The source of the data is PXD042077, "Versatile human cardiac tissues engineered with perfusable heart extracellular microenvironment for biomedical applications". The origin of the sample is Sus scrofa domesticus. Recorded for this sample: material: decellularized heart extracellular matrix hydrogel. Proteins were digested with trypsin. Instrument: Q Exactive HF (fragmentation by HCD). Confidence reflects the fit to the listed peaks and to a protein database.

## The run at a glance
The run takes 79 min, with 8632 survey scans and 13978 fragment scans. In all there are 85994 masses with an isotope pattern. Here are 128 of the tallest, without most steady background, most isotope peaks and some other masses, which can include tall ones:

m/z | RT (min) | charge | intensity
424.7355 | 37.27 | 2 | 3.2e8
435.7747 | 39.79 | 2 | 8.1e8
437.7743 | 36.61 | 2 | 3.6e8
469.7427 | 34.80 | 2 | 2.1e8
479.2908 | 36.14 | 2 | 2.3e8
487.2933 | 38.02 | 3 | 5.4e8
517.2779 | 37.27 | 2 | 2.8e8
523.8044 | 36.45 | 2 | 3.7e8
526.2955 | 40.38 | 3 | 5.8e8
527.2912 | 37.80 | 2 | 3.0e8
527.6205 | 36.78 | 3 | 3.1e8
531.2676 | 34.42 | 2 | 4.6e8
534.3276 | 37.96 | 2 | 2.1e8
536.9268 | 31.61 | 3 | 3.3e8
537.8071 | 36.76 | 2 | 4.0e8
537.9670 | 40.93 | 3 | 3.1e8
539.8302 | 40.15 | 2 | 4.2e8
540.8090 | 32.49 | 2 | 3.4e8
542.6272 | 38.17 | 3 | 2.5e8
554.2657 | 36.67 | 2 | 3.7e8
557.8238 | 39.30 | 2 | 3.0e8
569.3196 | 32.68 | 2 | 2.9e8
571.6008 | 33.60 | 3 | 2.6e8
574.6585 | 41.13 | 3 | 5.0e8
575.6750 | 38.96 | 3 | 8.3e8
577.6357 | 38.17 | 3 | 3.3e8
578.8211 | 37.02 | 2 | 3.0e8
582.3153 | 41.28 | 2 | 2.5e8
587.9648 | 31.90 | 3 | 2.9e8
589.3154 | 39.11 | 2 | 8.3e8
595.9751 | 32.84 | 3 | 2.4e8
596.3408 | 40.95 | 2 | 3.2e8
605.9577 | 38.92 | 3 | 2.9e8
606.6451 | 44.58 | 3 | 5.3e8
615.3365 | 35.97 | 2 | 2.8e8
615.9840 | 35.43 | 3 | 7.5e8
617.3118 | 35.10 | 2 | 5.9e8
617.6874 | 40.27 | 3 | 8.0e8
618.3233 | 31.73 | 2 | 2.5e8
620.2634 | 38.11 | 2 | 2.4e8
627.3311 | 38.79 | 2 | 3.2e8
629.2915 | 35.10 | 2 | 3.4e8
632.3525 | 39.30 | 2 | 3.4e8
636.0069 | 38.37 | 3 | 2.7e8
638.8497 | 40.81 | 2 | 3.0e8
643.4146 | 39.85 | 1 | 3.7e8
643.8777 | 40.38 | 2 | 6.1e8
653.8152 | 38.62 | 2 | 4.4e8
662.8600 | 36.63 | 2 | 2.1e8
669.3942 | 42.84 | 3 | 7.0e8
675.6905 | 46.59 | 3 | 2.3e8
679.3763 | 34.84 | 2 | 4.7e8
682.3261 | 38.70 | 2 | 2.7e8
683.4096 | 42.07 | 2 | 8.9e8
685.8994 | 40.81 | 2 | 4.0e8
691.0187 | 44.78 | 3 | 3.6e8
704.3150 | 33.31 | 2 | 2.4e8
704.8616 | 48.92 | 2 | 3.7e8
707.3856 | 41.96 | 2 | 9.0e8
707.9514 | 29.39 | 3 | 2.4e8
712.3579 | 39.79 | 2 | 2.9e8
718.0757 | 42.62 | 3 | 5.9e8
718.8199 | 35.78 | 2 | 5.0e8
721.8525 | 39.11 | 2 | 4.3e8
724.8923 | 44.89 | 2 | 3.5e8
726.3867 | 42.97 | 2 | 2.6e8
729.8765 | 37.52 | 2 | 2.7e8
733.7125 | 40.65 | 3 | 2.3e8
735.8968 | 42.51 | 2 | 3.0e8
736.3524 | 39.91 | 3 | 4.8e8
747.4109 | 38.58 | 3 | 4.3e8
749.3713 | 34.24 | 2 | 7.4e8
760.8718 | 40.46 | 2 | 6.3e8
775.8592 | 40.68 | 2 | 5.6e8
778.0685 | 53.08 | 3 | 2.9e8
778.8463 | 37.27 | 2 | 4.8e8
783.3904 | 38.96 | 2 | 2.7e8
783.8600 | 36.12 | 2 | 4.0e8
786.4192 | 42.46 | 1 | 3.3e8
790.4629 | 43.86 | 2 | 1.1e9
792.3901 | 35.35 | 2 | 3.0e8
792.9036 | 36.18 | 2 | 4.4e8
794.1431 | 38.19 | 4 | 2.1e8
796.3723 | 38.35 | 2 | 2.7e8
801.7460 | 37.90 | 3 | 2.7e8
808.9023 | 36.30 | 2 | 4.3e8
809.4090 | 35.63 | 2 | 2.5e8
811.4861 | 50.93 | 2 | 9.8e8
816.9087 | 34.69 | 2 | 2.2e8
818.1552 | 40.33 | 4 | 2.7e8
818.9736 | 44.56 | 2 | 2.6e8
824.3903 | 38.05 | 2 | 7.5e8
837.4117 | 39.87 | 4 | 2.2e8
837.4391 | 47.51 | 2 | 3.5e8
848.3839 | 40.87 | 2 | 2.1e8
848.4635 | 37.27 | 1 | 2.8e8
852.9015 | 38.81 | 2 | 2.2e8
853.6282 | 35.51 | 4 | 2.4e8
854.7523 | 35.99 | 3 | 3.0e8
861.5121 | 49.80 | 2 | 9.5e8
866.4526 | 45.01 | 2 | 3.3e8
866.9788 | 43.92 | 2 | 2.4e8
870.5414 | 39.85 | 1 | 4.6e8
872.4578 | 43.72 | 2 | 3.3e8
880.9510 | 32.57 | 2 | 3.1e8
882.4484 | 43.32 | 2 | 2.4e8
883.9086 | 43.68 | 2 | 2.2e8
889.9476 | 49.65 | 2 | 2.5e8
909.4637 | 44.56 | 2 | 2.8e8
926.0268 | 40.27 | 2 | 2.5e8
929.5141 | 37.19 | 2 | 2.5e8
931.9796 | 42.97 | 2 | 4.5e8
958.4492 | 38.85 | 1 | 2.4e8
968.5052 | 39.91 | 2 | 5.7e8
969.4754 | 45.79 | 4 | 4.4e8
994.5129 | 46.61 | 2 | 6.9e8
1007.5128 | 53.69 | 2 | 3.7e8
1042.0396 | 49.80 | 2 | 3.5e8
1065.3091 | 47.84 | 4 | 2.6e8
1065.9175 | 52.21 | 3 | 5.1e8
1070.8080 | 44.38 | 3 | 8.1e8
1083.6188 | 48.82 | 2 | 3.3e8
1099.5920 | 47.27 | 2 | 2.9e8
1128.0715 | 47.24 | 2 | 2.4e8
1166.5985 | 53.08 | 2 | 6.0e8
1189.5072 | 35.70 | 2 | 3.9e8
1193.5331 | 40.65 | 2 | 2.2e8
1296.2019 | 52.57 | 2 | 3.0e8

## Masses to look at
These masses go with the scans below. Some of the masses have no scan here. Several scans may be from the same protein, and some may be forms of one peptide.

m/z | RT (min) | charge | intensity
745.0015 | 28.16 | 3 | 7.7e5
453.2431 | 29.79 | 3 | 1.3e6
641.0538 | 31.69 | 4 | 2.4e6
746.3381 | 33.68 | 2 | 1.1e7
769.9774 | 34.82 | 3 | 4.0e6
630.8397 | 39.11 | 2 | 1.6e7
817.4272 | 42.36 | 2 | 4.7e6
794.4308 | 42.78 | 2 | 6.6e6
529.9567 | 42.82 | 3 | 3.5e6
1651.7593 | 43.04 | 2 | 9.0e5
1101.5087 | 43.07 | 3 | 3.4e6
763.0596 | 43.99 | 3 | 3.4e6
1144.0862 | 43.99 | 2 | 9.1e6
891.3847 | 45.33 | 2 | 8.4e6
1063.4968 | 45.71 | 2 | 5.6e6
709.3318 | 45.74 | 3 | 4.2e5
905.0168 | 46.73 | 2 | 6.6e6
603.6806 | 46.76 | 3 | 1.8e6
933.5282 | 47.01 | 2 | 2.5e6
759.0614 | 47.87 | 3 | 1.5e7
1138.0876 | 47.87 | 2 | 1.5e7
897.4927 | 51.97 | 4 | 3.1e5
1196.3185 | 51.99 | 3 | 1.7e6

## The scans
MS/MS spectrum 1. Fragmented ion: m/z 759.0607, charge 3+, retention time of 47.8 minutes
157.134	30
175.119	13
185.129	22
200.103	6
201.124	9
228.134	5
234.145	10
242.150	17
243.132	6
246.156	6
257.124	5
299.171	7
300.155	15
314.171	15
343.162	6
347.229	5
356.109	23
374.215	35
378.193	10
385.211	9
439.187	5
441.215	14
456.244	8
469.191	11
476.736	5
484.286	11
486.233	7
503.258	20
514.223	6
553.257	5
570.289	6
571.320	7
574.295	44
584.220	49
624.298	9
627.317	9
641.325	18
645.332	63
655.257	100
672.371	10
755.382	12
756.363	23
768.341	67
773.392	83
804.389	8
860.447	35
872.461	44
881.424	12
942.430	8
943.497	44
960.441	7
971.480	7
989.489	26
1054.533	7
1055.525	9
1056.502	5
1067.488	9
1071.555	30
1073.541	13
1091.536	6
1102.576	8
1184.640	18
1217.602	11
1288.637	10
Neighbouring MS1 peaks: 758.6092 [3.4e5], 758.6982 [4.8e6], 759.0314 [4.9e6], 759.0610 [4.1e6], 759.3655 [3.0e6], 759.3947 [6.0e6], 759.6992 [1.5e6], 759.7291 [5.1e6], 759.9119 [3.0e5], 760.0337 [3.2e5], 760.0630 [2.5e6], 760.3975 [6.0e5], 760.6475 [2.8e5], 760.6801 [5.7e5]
What it could be:
1. AIEAANAYSSILQAVQAAEGAAR, probability 0.99
Labelled peaks: 175.119 -> y1, 246.156 -> y2, 374.215 -> y4, 503.258 -> y5, 574.295 -> y6, 645.332 -> y7, 773.392 -> y8, 872.461 -> y9, 943.497 -> y10, 1071.555 -> y11, 1184.640 -> y12, 1102.576 -> y22^2, 185.129 -> b2, 314.171 -> b3, 385.211 -> b4, 456.244 -> b5, 570.289 -> b6, 641.325 -> b7, 804.389 -> b8, 1091.536 -> b11, 486.233 -> y5-17, 627.317 -> y7-18, 755.382 -> y8-18, 756.363 -> y8-17, 378.193 -> y8-18^2, 1054.533 -> y11-17, 553.257 -> b6-17, 624.298 -> b7-17, 960.441 -> b10-18, 157.134 -> a2, 200.103 -> int QA, 201.124 -> int SI, 228.134 -> int VQ, 242.150 -> int LQ, 257.124 -> int AAN, 299.171 -> int QAV

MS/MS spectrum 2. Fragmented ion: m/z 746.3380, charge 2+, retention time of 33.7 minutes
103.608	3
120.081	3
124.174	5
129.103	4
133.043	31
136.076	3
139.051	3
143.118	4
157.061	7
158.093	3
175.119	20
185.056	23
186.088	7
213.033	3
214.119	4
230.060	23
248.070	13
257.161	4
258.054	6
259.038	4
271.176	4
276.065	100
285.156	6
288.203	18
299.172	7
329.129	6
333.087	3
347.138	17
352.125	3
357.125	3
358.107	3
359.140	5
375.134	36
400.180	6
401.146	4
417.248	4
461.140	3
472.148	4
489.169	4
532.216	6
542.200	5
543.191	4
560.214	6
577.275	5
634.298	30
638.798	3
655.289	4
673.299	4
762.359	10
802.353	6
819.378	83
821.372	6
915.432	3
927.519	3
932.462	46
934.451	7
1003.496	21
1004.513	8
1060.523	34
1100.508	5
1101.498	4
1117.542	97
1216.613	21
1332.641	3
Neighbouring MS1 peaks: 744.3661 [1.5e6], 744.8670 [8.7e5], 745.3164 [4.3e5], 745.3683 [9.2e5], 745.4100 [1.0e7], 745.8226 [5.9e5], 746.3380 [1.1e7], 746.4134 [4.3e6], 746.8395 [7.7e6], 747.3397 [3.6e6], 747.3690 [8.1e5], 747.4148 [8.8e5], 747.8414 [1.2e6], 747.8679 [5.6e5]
What it could be:
1. C[+57.0215]DVGGALGQGC[+57.0215]ELR, probability 0.99
Labelled peaks: 175.119 -> y1, 288.203 -> y2, 417.248 -> y3, 577.275 -> y4, 634.298 -> y5, 762.359 -> y6, 819.378 -> y7, 932.462 -> y8, 1003.496 -> y9, 1060.523 -> y10, 1117.542 -> y11, 1216.613 -> y12, 276.065 -> b2, 375.134 -> b3, 560.214 -> b6, 673.299 -> b7, 158.093 -> y1-17, 271.176 -> y2-17, 802.353 -> y7-17, 915.432 -> y8-17, 1100.508 -> y11-17, 258.054 -> b2-18, 357.125 -> b3-18, 542.200 -> b6-18, 655.289 -> b7-18, 133.043 -> a1, 248.070 -> a2, 347.138 -> a3, 532.216 -> a6, 186.088 -> int GQ, 214.119 -> int VGG, 285.156 -> int VGGA, 299.172 -> int LGQ

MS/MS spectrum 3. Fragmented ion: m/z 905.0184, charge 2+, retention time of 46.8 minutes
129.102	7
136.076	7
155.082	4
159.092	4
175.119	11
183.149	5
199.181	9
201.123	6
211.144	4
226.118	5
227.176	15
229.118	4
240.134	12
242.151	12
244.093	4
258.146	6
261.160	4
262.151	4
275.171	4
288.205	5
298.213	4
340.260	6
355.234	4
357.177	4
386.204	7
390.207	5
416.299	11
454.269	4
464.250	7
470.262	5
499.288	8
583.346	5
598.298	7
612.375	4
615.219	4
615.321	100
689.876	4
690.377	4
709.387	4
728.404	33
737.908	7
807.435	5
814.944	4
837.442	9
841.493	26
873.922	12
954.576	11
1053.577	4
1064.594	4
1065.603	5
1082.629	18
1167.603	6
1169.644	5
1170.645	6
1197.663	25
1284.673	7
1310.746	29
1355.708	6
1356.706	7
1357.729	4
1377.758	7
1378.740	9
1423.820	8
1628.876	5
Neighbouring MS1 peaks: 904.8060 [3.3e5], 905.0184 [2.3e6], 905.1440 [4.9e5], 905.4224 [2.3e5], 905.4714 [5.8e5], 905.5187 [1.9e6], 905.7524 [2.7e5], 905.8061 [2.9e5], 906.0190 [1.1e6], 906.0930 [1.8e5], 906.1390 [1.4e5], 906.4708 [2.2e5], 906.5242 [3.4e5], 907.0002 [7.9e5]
What it could be:
1. GSLQILDQLLLPQQSR, probability 0.99
Labelled peaks: 175.119 -> y1, 262.151 -> y2, 390.207 -> y3, 615.321 -> y5, 728.404 -> y6, 841.493 -> y7, 954.576 -> y8, 1082.629 -> y9, 1197.663 -> y10, 1310.746 -> y11, 1423.820 -> y12, 258.146 -> b3, 386.204 -> b4, 499.288 -> b5, 612.375 -> b6, 598.298 -> y5-17, 1065.603 -> y9-17, 240.134 -> b3-18, 709.387 -> b7-18, 837.442 -> b8-18, 1064.594 -> b10-17, 183.149 -> int LP-28, 199.181 -> int IL-28, 201.123 -> int SL, 211.144 -> int LP, 226.118 -> int PQ, 227.176 -> int IL, 229.118 -> int LD, 242.151 -> int LQ, 244.093 -> int DQ, 340.260 -> int LLL, 355.234 -> int LQI, 357.177 -> int LDQ, 470.262 -> int QILD

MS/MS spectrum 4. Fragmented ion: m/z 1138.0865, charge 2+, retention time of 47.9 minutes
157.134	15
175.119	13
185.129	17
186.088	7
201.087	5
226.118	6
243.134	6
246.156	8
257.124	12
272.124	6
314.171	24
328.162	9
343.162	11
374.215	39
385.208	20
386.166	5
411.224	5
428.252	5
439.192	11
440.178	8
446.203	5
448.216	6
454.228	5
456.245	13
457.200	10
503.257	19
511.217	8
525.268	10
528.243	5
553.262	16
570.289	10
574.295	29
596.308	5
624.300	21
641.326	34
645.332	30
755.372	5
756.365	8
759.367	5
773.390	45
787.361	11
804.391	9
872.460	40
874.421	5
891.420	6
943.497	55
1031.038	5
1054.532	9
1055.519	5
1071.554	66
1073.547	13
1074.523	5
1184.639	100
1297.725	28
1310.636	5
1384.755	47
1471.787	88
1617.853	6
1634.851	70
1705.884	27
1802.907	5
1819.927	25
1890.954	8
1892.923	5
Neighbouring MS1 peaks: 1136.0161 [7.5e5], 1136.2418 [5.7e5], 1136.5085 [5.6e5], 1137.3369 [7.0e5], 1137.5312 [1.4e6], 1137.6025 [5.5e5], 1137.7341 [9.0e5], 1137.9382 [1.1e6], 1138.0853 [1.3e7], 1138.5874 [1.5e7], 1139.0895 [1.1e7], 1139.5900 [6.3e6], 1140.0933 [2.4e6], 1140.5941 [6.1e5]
Same neutral mass as scan 1, at another charge and at about the same time. Recurring here: that scan's y5, y6, y7, y8, y9, y10, y11 and y12.
What it could be:
1. AIEAANAYSSILQAVQAAEGAAR, probability 0.99
Labelled peaks: 175.119 -> y1, 246.156 -> y2, 374.215 -> y4, 503.257 -> y5, 574.295 -> y6, 645.332 -> y7, 773.390 -> y8, 872.460 -> y9, 943.497 -> y10, 1071.554 -> y11, 1184.639 -> y12, 1297.725 -> y13, 1384.755 -> y14, 1471.787 -> y15, 1634.851 -> y16, 1705.884 -> y17, 1819.927 -> y18, 1890.954 -> y19, 185.129 -> b2, 314.171 -> b3, 385.208 -> b4, 456.245 -> b5, 570.289 -> b6, 641.326 -> b7, 804.391 -> b8, 891.420 -> b9, 756.365 -> y8-17, 1054.532 -> y11-17, 1802.907 -> y18-17, 553.262 -> b6-17, 624.300 -> b7-17, 787.361 -> b8-17, 157.134 -> a2, 428.252 -> a5, 186.088 -> int AN, 201.087 -> int EA, 243.134 -> int IE, 257.124 -> int AAN, 272.124 -> int EAA, 328.162 -> int AANA, 386.166 -> int EAAN

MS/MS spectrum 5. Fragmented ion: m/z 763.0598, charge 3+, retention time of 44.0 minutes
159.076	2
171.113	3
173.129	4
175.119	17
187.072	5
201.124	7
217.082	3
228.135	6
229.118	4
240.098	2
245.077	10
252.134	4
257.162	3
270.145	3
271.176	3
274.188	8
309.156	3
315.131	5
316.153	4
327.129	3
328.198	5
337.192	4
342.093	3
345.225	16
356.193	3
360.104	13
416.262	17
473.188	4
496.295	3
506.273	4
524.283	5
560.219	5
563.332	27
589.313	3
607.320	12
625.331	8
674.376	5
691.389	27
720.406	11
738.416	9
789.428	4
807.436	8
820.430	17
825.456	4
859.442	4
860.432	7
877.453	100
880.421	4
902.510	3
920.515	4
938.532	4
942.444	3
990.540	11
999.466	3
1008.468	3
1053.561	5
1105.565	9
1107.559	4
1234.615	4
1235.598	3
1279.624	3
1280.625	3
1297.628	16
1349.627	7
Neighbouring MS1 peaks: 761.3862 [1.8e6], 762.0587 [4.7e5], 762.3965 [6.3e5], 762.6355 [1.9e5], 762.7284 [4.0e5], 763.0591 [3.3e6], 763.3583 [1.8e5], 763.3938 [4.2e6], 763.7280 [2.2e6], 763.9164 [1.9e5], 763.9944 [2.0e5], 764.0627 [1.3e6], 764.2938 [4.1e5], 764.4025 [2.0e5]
What it could be:
1. LGGAGPATLSIDEDIGEQFAAVR, probability 0.99
Labelled peaks: 175.119 -> y1, 274.188 -> y2, 345.225 -> y3, 416.262 -> y4, 563.332 -> y5, 691.389 -> y6, 820.430 -> y7, 877.453 -> y8, 990.540 -> y9, 1105.565 -> y10, 1234.615 -> y11, 1349.627 -> y12, 171.113 -> b2, 228.135 -> b3, 356.193 -> b5, 524.283 -> b7, 625.331 -> b8, 738.416 -> b9, 825.456 -> b10, 938.532 -> b11, 1053.561 -> b12, 1297.628 -> b14, 257.162 -> y2-17, 328.198 -> y3-17, 859.442 -> y8-18, 860.432 -> y8-17, 506.273 -> b7-18, 607.320 -> b8-18, 720.406 -> b9-18, 807.436 -> b10-18, 920.515 -> b11-18, 1279.624 -> b14-18, 159.076 -> int GE-28, 173.129 -> int LS-28, 187.072 -> int GE, 201.124 -> int LS, 217.082 -> int DE-28, 229.118 -> int ID, 245.077 -> int DE, 252.134 -> int PAT-18, 270.145 -> int PAT, 315.131 -> int GEQ, 316.153 -> int SID, 342.093 -> int DED-18, 360.104 -> int DED, 473.188 -> int IDED, 1280.625 -> b14-18+i

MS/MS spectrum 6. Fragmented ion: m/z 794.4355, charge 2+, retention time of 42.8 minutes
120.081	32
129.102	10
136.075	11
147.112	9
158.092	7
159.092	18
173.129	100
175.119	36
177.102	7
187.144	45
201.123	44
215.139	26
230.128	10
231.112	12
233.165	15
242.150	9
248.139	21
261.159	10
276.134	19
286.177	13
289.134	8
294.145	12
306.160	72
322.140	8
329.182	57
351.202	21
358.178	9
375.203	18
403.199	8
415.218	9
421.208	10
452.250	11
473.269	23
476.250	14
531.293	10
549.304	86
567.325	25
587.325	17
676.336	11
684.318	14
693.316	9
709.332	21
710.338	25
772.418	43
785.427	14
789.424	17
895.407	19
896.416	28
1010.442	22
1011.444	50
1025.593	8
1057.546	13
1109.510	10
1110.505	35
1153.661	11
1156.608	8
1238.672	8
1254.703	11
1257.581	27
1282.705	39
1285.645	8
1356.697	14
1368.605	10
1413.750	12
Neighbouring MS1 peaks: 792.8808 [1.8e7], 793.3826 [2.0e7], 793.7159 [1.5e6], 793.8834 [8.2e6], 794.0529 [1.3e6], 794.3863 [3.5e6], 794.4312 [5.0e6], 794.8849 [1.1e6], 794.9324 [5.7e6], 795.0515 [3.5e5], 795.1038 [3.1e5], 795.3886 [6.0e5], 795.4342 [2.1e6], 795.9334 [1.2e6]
What it could be:
1. TLAEVERLLQEMR, probability 0.90
Labelled peaks: 175.119 -> y1, 306.160 -> y2, 789.424 -> y6, 473.269 -> y7^2, 587.325 -> y9^2, 215.139 -> b2, 286.177 -> b3, 415.218 -> b4, 1025.593 -> b9, 1153.661 -> b10, 1282.705 -> b11, 1413.750 -> b12, 158.092 -> y1-17, 289.134 -> y2-17, 1057.546 -> y8-17, 1156.608 -> y9-17, 1356.697 -> y11-17, 187.144 -> a2, 1254.703 -> a11, 785.427 -> precursor-18^2
Another precursor seems to contribute: SIQFVDWC[+57.0215]PTGFK, charge 2, m/z 792.88; its peaks: 147.112 -> y1, 201.123 -> b2, 329.182 -> b3, 351.202 -> y3, 452.250 -> y4, 476.250 -> b4, 549.304 -> y5, 709.332 -> y6, 1010.442 -> y8, 1109.510 -> y9

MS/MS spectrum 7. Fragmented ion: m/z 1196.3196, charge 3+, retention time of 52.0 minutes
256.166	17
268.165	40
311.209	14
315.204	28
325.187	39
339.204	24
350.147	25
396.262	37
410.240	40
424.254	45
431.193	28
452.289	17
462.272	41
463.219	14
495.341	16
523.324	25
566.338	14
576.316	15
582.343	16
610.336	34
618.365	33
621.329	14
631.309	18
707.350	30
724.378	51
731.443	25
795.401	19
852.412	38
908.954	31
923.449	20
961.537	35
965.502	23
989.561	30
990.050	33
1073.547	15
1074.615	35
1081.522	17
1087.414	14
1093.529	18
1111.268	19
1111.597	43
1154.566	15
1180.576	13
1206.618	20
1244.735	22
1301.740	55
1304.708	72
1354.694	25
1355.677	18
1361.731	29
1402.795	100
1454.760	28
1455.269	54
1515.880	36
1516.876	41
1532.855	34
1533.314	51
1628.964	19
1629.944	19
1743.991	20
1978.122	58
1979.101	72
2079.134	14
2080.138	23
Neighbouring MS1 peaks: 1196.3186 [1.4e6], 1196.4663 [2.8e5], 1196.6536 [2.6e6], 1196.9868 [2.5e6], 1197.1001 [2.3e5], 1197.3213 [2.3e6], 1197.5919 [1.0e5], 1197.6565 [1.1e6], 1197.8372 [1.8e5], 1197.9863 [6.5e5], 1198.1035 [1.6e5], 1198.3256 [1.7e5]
What it could be:
1. IAAPGIGVWNPAFDVTPHDLITGGIITELGVFAPK, probability 0.99
Labelled peaks: 315.204 -> y3, 462.272 -> y4, 618.365 -> y6, 731.443 -> y7, 961.537 -> y9, 1074.615 -> y10, 1244.735 -> y12, 1301.740 -> y13, 1402.795 -> y14, 1515.880 -> y15, 1628.964 -> y16, 1743.991 -> y17, 1978.122 -> y19, 989.561 -> y19^2, 2079.134 -> y20, 1304.708 -> y25^2, 1361.731 -> y26^2, 1454.760 -> y27^2, 1111.268 -> y32^3, 256.166 -> b3, 410.240 -> b5, 523.324 -> b6, 268.165 -> int PGI, 325.187 -> int PGIG, 339.204 -> int APGI, 350.147 -> int PHD, 424.254 -> int PGIGV, 431.193 -> int PAFD, 463.219 -> int FDVT, 576.316 -> int PHDLI, 610.336 -> int PGIGVW, 631.309 -> int PAFDVT, 1111.597 -> y32^3+i, 1455.269 -> y27^2+i, 1516.876 -> y15+i, 2080.138 -> y20+i

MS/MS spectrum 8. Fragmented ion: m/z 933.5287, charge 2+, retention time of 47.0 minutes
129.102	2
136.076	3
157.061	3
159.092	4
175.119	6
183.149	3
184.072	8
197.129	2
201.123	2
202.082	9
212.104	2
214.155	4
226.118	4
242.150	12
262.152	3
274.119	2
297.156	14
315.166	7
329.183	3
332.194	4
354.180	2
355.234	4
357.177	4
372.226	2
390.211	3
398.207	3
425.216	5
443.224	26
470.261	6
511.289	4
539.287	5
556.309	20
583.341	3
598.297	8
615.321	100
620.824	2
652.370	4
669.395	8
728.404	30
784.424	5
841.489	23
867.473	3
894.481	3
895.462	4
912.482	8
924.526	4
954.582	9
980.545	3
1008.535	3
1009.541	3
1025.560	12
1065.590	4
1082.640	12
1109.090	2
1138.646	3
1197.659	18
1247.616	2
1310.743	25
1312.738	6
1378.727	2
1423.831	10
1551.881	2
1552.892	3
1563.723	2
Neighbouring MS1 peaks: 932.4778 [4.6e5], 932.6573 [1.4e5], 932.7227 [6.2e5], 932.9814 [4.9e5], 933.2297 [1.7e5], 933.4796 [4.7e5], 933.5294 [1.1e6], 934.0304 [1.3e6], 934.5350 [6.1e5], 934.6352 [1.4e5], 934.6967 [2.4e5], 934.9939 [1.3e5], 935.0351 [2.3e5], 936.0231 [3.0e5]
What it could be:
1. [+57.0215]-GSLQILDQLLLPQQSR, probability 0.50
Labelled peaks: 175.119 -> y1, 262.152 -> y2, 390.211 -> y3, 615.321 -> y5, 728.404 -> y6, 841.489 -> y7, 954.582 -> y8, 1082.640 -> y9, 1197.659 -> y10, 1310.743 -> y11, 1423.831 -> y12, 1551.881 -> y13, 202.082 -> b2, 315.166 -> b3, 443.224 -> b4, 556.309 -> b5, 669.395 -> b6, 784.424 -> b7, 912.482 -> b8, 1025.560 -> b9, 1138.646 -> b10, 598.297 -> y5-17, 184.072 -> b2-18, 297.156 -> b3-18, 425.216 -> b4-18, 539.287 -> b5-17, 652.370 -> b6-17, 894.481 -> b8-18, 895.462 -> b8-17, 1008.535 -> b9-17, 924.526 -> precursor-18^2, 201.123 -> int SL, 214.155 -> int LQ-28, 226.118 -> int PQ, 242.150 -> int LQ, 329.183 -> int SLQ, 354.180 -> int PQQ, 355.234 -> int LQI, 357.177 -> int LDQ, 470.261 -> int QILD, 1009.541 -> b9-17+i, 1552.892 -> y13+i

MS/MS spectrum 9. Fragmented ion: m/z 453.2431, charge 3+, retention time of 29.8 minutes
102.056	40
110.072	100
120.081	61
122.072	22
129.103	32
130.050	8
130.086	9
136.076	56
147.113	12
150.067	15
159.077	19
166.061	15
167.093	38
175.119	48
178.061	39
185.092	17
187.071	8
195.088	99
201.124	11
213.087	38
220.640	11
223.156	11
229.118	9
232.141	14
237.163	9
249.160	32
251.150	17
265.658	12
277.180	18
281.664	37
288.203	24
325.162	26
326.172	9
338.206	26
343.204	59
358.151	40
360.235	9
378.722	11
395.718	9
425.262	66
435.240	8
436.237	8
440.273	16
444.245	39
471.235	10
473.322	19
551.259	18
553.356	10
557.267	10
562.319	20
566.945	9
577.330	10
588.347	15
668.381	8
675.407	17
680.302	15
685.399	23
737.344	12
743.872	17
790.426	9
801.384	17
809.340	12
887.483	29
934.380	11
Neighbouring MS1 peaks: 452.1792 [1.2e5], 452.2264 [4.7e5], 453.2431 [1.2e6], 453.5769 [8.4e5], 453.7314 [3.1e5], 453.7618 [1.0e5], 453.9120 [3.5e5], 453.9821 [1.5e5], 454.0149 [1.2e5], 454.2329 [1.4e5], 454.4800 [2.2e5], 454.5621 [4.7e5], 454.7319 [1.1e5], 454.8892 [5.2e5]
What it could be:
1. GHYLPDLHHLR, probability 0.99
Labelled peaks: 175.119 -> y1, 288.203 -> y2, 425.262 -> y3, 562.319 -> y4, 281.664 -> y4^2, 675.407 -> y5, 338.206 -> y5^2, 790.426 -> y6, 395.718 -> y6^2, 887.483 -> y7, 444.245 -> y7^2, 195.088 -> b2, 358.151 -> b3, 471.235 -> b4, 435.240 -> y7-18^2, 167.093 -> a2, 185.092 -> int PD-28, 201.124 -> int DL-28, 213.087 -> int PD, 223.156 -> int LH-28, 229.118 -> int DL, 251.150 -> int LH, 110.072 -> imm(H), 136.076 -> imm(Y)
Another precursor seems to contribute: IPDGERVDFDDIHRK, charge 4, m/z 453.73; its peaks: 147.113 -> y1, 326.172 -> b3, 440.273 -> y3, 553.356 -> y4, 668.381 -> y5

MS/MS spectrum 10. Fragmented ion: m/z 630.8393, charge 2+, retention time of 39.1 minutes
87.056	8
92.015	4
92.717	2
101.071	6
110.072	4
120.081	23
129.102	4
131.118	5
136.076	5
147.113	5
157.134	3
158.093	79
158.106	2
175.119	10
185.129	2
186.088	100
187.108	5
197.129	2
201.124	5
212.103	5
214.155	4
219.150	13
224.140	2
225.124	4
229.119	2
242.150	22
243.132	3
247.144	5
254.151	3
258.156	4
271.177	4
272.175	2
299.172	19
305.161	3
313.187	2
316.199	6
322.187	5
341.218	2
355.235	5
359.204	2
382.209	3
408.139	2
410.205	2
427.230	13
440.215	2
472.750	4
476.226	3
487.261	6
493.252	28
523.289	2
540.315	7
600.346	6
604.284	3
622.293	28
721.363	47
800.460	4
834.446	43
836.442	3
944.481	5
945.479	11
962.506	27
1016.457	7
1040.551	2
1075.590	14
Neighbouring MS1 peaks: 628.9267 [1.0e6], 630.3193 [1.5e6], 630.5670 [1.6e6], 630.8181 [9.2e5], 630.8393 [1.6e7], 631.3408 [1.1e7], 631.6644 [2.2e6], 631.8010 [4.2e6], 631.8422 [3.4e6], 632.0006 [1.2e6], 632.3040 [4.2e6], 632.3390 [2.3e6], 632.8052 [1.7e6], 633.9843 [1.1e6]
What it could be:
1. [+57.0215]-GALQLVEGNFR, probability 0.65
Labelled peaks: 175.119 -> y1, 322.187 -> y2, 493.252 -> y4, 622.293 -> y5, 721.363 -> y6, 834.446 -> y7, 962.506 -> y8, 1075.590 -> y9, 186.088 -> b2, 299.172 -> b3, 427.230 -> b4, 540.315 -> b5, 305.161 -> y2-17, 476.226 -> y4-17, 604.284 -> y5-18, 945.479 -> y8-17, 472.750 -> y8-18^2, 410.205 -> b4-17, 523.289 -> b5-17, 87.056 -> a1, 158.093 -> a2, 271.177 -> a3, 157.134 -> int AL-28, 185.129 -> int AL, 201.124 -> int VE-28, 214.155 -> int LQ-28, 229.119 -> int VE, 242.150 -> int LQ, 313.187 -> int ALQ, 341.218 -> int QLV, 355.235 -> int LQL, 101.071 -> imm(Q), 120.081 -> imm(F)

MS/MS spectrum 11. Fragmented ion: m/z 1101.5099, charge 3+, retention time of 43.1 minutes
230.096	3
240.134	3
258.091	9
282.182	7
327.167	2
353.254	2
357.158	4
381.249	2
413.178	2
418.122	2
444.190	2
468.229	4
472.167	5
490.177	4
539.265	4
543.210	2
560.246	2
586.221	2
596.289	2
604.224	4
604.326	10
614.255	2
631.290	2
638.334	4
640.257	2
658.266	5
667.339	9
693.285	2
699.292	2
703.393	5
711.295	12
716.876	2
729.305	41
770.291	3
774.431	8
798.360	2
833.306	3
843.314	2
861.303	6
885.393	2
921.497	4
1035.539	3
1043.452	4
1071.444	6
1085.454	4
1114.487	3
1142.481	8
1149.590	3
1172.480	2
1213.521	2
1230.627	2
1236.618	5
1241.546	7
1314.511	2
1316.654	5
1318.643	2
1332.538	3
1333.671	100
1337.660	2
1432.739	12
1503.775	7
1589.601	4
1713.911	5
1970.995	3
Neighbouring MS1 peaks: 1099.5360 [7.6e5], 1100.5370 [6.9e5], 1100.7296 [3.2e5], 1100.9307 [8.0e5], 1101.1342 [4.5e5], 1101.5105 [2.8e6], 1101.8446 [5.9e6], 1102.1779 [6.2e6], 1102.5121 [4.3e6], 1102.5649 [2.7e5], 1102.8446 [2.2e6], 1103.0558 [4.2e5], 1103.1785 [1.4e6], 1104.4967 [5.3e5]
What it could be:
1. SGTEDPAAPC[+57.0215]VSC[+57.0215]PC[+57.0215]PLAVPSNNFAVGC[+57.0215]VLR, probability 0.99
Labelled peaks: 604.326 -> y5, 703.393 -> y6, 774.431 -> y7, 921.497 -> y8, 1035.539 -> y9, 1149.590 -> y10, 1236.618 -> y11, 1333.671 -> y12, 667.339 -> y12^2, 1432.739 -> y13, 716.876 -> y13^2, 1503.775 -> y14, 1713.911 -> y16, 1970.995 -> y18, 490.177 -> b5, 658.266 -> b7, 729.305 -> b8, 1085.454 -> b11, 1172.480 -> b12, 1332.538 -> b13, 1589.601 -> b15, 1316.654 -> y12-17, 472.167 -> b5-18, 640.257 -> b7-18, 711.295 -> b8-18, 1314.511 -> b13-18, 230.096 -> int PC[+57.0215]-28, 240.134 -> int PAA, 258.091 -> int PC[+57.0215], 282.182 -> int PLA, 357.158 -> int PC[+57.0215]V, 381.249 -> int PLAV, 413.178 -> int PSNN, 418.122 -> int C[+57.0215]PC[+57.0215], 444.190 -> int PC[+57.0215]VS, 468.229 -> int PC[+57.0215]PL, 539.265 -> int PC[+57.0215]PLA, 560.246 -> int PSNNF, 596.289 -> int PAAPC[+57.0215]V, 604.224 -> int PC[+57.0215]VSC[+57.0215], 638.334 -> int PC[+57.0215]PLAV

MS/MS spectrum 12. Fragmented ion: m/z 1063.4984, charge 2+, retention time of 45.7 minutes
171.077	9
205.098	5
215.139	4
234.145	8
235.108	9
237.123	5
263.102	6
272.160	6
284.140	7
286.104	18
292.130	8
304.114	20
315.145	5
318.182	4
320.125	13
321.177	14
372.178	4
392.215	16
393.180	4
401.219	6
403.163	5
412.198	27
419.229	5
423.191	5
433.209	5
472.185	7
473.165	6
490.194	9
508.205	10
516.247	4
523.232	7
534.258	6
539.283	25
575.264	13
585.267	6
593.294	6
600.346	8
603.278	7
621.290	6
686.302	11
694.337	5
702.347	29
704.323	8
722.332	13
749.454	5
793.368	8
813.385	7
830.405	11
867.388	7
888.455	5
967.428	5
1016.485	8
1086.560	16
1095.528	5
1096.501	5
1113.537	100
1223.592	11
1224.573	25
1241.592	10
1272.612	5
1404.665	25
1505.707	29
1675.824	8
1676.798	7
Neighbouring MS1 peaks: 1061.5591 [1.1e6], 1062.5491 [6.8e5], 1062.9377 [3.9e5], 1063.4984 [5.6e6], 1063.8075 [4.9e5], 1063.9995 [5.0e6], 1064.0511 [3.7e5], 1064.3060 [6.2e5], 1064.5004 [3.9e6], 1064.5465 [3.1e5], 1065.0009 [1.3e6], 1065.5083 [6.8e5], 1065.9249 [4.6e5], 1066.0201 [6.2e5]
What it could be:
1. STDFGLTYQPWQYFASSK, probability 0.99
Labelled peaks: 234.145 -> y2, 321.177 -> y3, 392.215 -> y4, 539.283 -> y5, 702.347 -> y6, 830.405 -> y7, 1016.485 -> y8, 1113.537 -> y9, 1241.592 -> y10, 1404.665 -> y11, 1505.707 -> y12, 1675.824 -> y14, 304.114 -> b3, 508.205 -> b5, 621.290 -> b6, 722.332 -> b7, 813.385 -> y7-17, 1095.528 -> y9-18, 1223.592 -> y10-18, 1224.573 -> y10-17, 171.077 -> b2-18, 286.104 -> b3-18, 490.194 -> b5-18, 603.278 -> b6-18, 704.323 -> b7-18, 867.388 -> b8-18, 593.294 -> a6, 694.337 -> a7, 205.098 -> int FG, 215.139 -> int LT, 235.108 -> int DF-28, 263.102 -> int DF, 272.160 -> int GLT, 284.140 -> int PW, 292.130 -> int YQ, 315.145 -> int WQ, 318.182 -> int FGL, 320.125 -> int DFG, 393.180 -> int TYQ, 412.198 -> int QPW, 419.229 -> int FGLT, 433.209 -> int DFGL, 575.264 -> int YQPW, 793.368 -> int PWQYFA

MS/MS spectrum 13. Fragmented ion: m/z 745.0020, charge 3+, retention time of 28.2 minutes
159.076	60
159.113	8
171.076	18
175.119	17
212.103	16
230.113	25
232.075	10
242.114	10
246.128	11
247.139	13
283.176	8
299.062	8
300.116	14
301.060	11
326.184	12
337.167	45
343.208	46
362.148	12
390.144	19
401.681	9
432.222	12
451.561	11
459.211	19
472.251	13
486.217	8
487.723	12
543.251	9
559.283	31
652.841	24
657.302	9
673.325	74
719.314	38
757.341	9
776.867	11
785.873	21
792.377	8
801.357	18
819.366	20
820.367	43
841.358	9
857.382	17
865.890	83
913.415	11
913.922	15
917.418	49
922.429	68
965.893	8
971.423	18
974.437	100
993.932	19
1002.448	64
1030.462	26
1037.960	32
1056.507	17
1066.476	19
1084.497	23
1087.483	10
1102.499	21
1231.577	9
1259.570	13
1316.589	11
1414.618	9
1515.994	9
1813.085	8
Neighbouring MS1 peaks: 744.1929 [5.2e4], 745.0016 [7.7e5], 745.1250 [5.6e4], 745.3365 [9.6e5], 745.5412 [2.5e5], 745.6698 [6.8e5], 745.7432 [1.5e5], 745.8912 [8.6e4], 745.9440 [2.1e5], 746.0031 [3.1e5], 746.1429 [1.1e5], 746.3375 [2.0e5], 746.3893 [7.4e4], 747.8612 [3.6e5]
What it could be:
1. TGAC[+57.0215]LC[+57.0215]RPNTQGPTC[+57.0215]SEPAR, probability 0.99
Labelled peaks: 175.119 -> y1, 343.208 -> y3, 472.251 -> y4, 559.283 -> y5, 719.314 -> y6, 820.367 -> y7, 917.418 -> y8, 459.211 -> y8^2, 974.437 -> y9, 487.723 -> y9^2, 1102.499 -> y10, 785.873 -> y14^2, 865.890 -> y15^2, 922.429 -> y16^2, 1002.448 -> y17^2, 1037.960 -> y18^2, 1066.476 -> y19^2, 159.076 -> b2, 230.113 -> b3, 390.144 -> b4, 819.366 -> b7, 1030.462 -> b9, 1259.570 -> b11, 1316.589 -> b12, 326.184 -> y3-17, 401.681 -> y7-18^2, 1084.497 -> y10-18, 776.867 -> y14-18^2, 857.382 -> y15-17^2, 913.415 -> y16-18^2, 913.922 -> y16-17^2, 993.932 -> y17-17^2, 212.103 -> b3-18, 801.357 -> b7-18, 362.148 -> a4, 232.075 -> int AC[+57.0215]

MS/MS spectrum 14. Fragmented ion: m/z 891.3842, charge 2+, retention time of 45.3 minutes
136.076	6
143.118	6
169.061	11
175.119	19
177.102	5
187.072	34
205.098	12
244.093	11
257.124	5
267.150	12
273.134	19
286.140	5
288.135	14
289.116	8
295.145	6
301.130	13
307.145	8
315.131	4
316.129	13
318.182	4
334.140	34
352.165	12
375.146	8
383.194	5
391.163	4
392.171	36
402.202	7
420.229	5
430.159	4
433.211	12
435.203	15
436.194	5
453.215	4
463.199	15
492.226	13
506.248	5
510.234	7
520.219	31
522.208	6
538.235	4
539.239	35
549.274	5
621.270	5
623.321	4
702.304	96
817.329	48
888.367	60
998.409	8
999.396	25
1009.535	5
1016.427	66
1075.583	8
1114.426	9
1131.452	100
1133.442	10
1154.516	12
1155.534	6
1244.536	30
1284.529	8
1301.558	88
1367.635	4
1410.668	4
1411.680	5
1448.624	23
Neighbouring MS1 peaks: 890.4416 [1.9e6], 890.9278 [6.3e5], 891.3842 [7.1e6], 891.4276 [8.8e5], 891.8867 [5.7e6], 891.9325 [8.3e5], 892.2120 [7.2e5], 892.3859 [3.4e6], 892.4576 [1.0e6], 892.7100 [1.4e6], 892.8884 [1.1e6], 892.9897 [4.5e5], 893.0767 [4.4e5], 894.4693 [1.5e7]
What it could be:
1. EGFFGLDQADYFGC[+57.0215]R, probability 0.99
Labelled peaks: 175.119 -> y1, 392.171 -> y3, 539.239 -> y4, 702.304 -> y5, 817.329 -> y6, 888.367 -> y7, 1016.427 -> y8, 1131.452 -> y9, 1244.536 -> y10, 1301.558 -> y11, 1448.624 -> y12, 187.072 -> b2, 334.140 -> b3, 538.235 -> b5, 375.146 -> y3-17, 522.208 -> y4-17, 998.409 -> y8-18, 999.396 -> y8-17, 1114.426 -> y9-17, 1284.529 -> y11-17, 169.061 -> b2-18, 316.129 -> b3-18, 463.199 -> b4-18, 520.219 -> b5-18, 510.234 -> a5, 177.102 -> int GF-28, 205.098 -> int GF, 244.093 -> int DQ, 267.150 -> int FF-28, 286.140 -> int GLD, 295.145 -> int FF, 315.131 -> int DQA, 318.182 -> int FGL, 352.165 -> int GFF, 430.159 -> int DQAD, 433.211 -> int FGLD, 136.076 -> imm(Y)

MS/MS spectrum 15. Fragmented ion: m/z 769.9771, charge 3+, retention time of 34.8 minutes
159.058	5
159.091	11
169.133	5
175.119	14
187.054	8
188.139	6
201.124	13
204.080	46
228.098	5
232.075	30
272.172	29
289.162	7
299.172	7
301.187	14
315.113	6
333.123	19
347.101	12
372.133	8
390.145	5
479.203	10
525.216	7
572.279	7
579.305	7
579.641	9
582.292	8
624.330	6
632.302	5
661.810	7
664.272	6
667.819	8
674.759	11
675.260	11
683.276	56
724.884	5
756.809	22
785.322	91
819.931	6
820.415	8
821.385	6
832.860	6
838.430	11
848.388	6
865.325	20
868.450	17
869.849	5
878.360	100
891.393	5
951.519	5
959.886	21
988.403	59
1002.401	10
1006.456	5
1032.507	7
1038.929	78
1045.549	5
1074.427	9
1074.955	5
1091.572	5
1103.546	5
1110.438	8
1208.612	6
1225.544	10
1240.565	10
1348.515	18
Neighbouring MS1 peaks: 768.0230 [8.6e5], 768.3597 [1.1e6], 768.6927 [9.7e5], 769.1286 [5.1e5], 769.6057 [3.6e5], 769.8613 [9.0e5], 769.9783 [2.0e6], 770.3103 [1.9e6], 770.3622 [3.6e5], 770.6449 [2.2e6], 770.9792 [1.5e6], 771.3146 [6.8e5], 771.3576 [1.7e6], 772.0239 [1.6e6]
What it could be:
1. C[+57.0215]ATGYWGFPSC[+57.0215]RPC[+57.0215]EC[+57.0215]SGR, probability 0.99
Labelled peaks: 175.119 -> y1, 479.203 -> y4, 865.325 -> y7, 683.276 -> y11^2, 756.809 -> y12^2, 785.322 -> y13^2, 878.360 -> y14^2, 959.886 -> y15^2, 988.403 -> y16^2, 1038.929 -> y17^2, 232.075 -> b2, 333.123 -> b3, 390.145 -> b4, 1348.515 -> y11-17, 674.759 -> y11-17^2, 869.849 -> y14-17^2, 315.113 -> b3-18, 372.133 -> b4-18, 204.080 -> a2, 159.091 -> imm(W), 675.260 -> y11-17^2+i

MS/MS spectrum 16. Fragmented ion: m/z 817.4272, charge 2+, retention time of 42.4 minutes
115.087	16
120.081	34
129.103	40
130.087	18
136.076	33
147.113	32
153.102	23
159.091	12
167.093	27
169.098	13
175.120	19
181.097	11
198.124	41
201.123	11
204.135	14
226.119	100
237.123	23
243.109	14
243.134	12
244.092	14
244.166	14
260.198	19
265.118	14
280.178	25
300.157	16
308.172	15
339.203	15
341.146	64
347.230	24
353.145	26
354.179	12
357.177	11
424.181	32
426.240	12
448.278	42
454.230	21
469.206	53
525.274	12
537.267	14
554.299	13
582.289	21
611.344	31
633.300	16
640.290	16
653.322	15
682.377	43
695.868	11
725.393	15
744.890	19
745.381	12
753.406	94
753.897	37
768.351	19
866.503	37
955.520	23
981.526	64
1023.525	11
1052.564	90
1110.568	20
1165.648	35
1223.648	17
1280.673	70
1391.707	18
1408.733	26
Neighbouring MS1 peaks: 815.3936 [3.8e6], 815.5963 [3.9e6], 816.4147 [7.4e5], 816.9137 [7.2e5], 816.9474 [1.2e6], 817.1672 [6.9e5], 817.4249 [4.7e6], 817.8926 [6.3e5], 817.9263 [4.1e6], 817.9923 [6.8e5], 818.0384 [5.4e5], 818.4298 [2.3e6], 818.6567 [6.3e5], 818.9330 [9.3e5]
What it could be:
1. [+57.0215]-APQDLADLAAYTSLK, probability 0.60
Labelled peaks: 147.113 -> y1, 260.198 -> y2, 347.230 -> y3, 448.278 -> y4, 611.344 -> y5, 682.377 -> y6, 866.503 -> y8, 981.526 -> y9, 1052.564 -> y10, 1165.648 -> y11, 1280.673 -> y12, 1408.733 -> y13, 226.119 -> b2, 354.179 -> b3, 469.206 -> b4, 582.289 -> b5, 653.322 -> b6, 768.351 -> b7, 129.103 -> y1-18, 130.087 -> y1-17, 1391.707 -> y13-17, 695.868 -> y13-18^2, 744.890 -> y14-17^2, 198.124 -> a2, 554.299 -> a5, 201.123 -> int SL, 237.123 -> int YT-28, 244.092 -> int QD, 265.118 -> int YT, 300.157 -> int DLA, 341.146 -> int PQD, 357.177 -> int QDL, 454.230 -> int PQDL, 640.290 -> int PQDLAD, 136.076 -> imm(Y)

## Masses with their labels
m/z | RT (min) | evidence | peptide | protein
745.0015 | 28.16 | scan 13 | TGAC[+57.0215]LC[+57.0215]RPNTQGPTC[+57.0215]SEPAR | Laminin subunit alpha-5 (A0A480MW82)
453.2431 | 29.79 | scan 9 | GHYLPDLHHLR | Laminin subunit alpha-5 (A0A480MW82)
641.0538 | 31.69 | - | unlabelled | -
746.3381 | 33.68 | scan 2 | C[+57.0215]DVGGALGQGC[+57.0215]ELR | Laminin subunit alpha-5 (A0A480MW82)
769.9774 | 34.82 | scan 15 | C[+57.0215]ATGYWGFPSC[+57.0215]RPC[+57.0215]EC[+57.0215]SGR | Laminin subunit alpha-5 (A0A480MW82)
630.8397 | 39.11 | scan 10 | [+57.0215]-GALQLVEGNFR (uncertain) | Laminin subunit alpha-5 (A0A480MW82), if the peptide is right
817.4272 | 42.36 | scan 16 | [+57.0215]-APQDLADLAAYTSLK (uncertain) | Laminin subunit alpha-5 (A0A480MW82), if the peptide is right
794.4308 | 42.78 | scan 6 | TLAEVERLLQEMR | Laminin subunit alpha-5 (A0A480MW82)
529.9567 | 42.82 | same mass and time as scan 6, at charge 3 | TLAEVERLLQEMR | Laminin subunit alpha-5 (A0A480MW82)
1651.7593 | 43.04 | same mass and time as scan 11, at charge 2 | SGTEDPAAPC[+57.0215]VSC[+57.0215]PC[+57.0215]PLAVPSNNFAVGC[+57.0215]VLR | Laminin subunit alpha-5 (A0A480MW82)
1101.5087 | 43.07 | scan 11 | SGTEDPAAPC[+57.0215]VSC[+57.0215]PC[+57.0215]PLAVPSNNFAVGC[+57.0215]VLR | Laminin subunit alpha-5 (A0A480MW82)
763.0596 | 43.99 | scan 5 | LGGAGPATLSIDEDIGEQFAAVR | Laminin subunit alpha-5 (A0A480MW82)
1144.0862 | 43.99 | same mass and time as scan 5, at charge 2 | LGGAGPATLSIDEDIGEQFAAVR | Laminin subunit alpha-5 (A0A480MW82)
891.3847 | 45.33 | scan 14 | EGFFGLDQADYFGC[+57.0215]R | Laminin subunit alpha-5 (A0A480MW82)
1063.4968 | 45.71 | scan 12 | STDFGLTYQPWQYFASSK | Laminin subunit alpha-5 (A0A480MW82)
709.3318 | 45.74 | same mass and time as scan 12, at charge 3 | STDFGLTYQPWQYFASSK | Laminin subunit alpha-5 (A0A480MW82)
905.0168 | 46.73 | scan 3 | GSLQILDQLLLPQQSR | MRI1
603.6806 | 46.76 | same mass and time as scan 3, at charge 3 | GSLQILDQLLLPQQSR | MRI1
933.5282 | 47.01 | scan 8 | [+57.0215]-GSLQILDQLLLPQQSR (only a guess) | MRI1, if the peptide is right
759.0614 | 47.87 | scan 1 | AIEAANAYSSILQAVQAAEGAAR | Laminin subunit alpha-5 (A0A480MW82)
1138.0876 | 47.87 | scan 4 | AIEAANAYSSILQAVQAAEGAAR | Laminin subunit alpha-5 (A0A480MW82)
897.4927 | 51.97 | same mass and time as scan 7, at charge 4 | IAAPGIGVWNPAFDVTPHDLITGGIITELGVFAPK | MRI1
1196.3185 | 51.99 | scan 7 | IAAPGIGVWNPAFDVTPHDLITGGIITELGVFAPK | MRI1

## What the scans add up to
- Scans 1, 2, 4, 5, 6, 9, 11, 12, 13, 14 and 15: 10 peptides of Laminin subunit alpha-5 (A0A480MW82). These scans cover residues 174-191, 810-824, 828-872, 1468-1486, 1895-1925, 2310-2322, 2513-2535 and 2805-2827 of its 3695 residues. Scans 10 and 16 may belong here too.
- Scans 3 and 7: 2 peptides of Methylthioribose-1-phosphate isomerase (MRI1, A0A8D1Q6A0). These scans cover residues 50-65 and 377-411 of its 422 residues. Scan 8 may belong here too.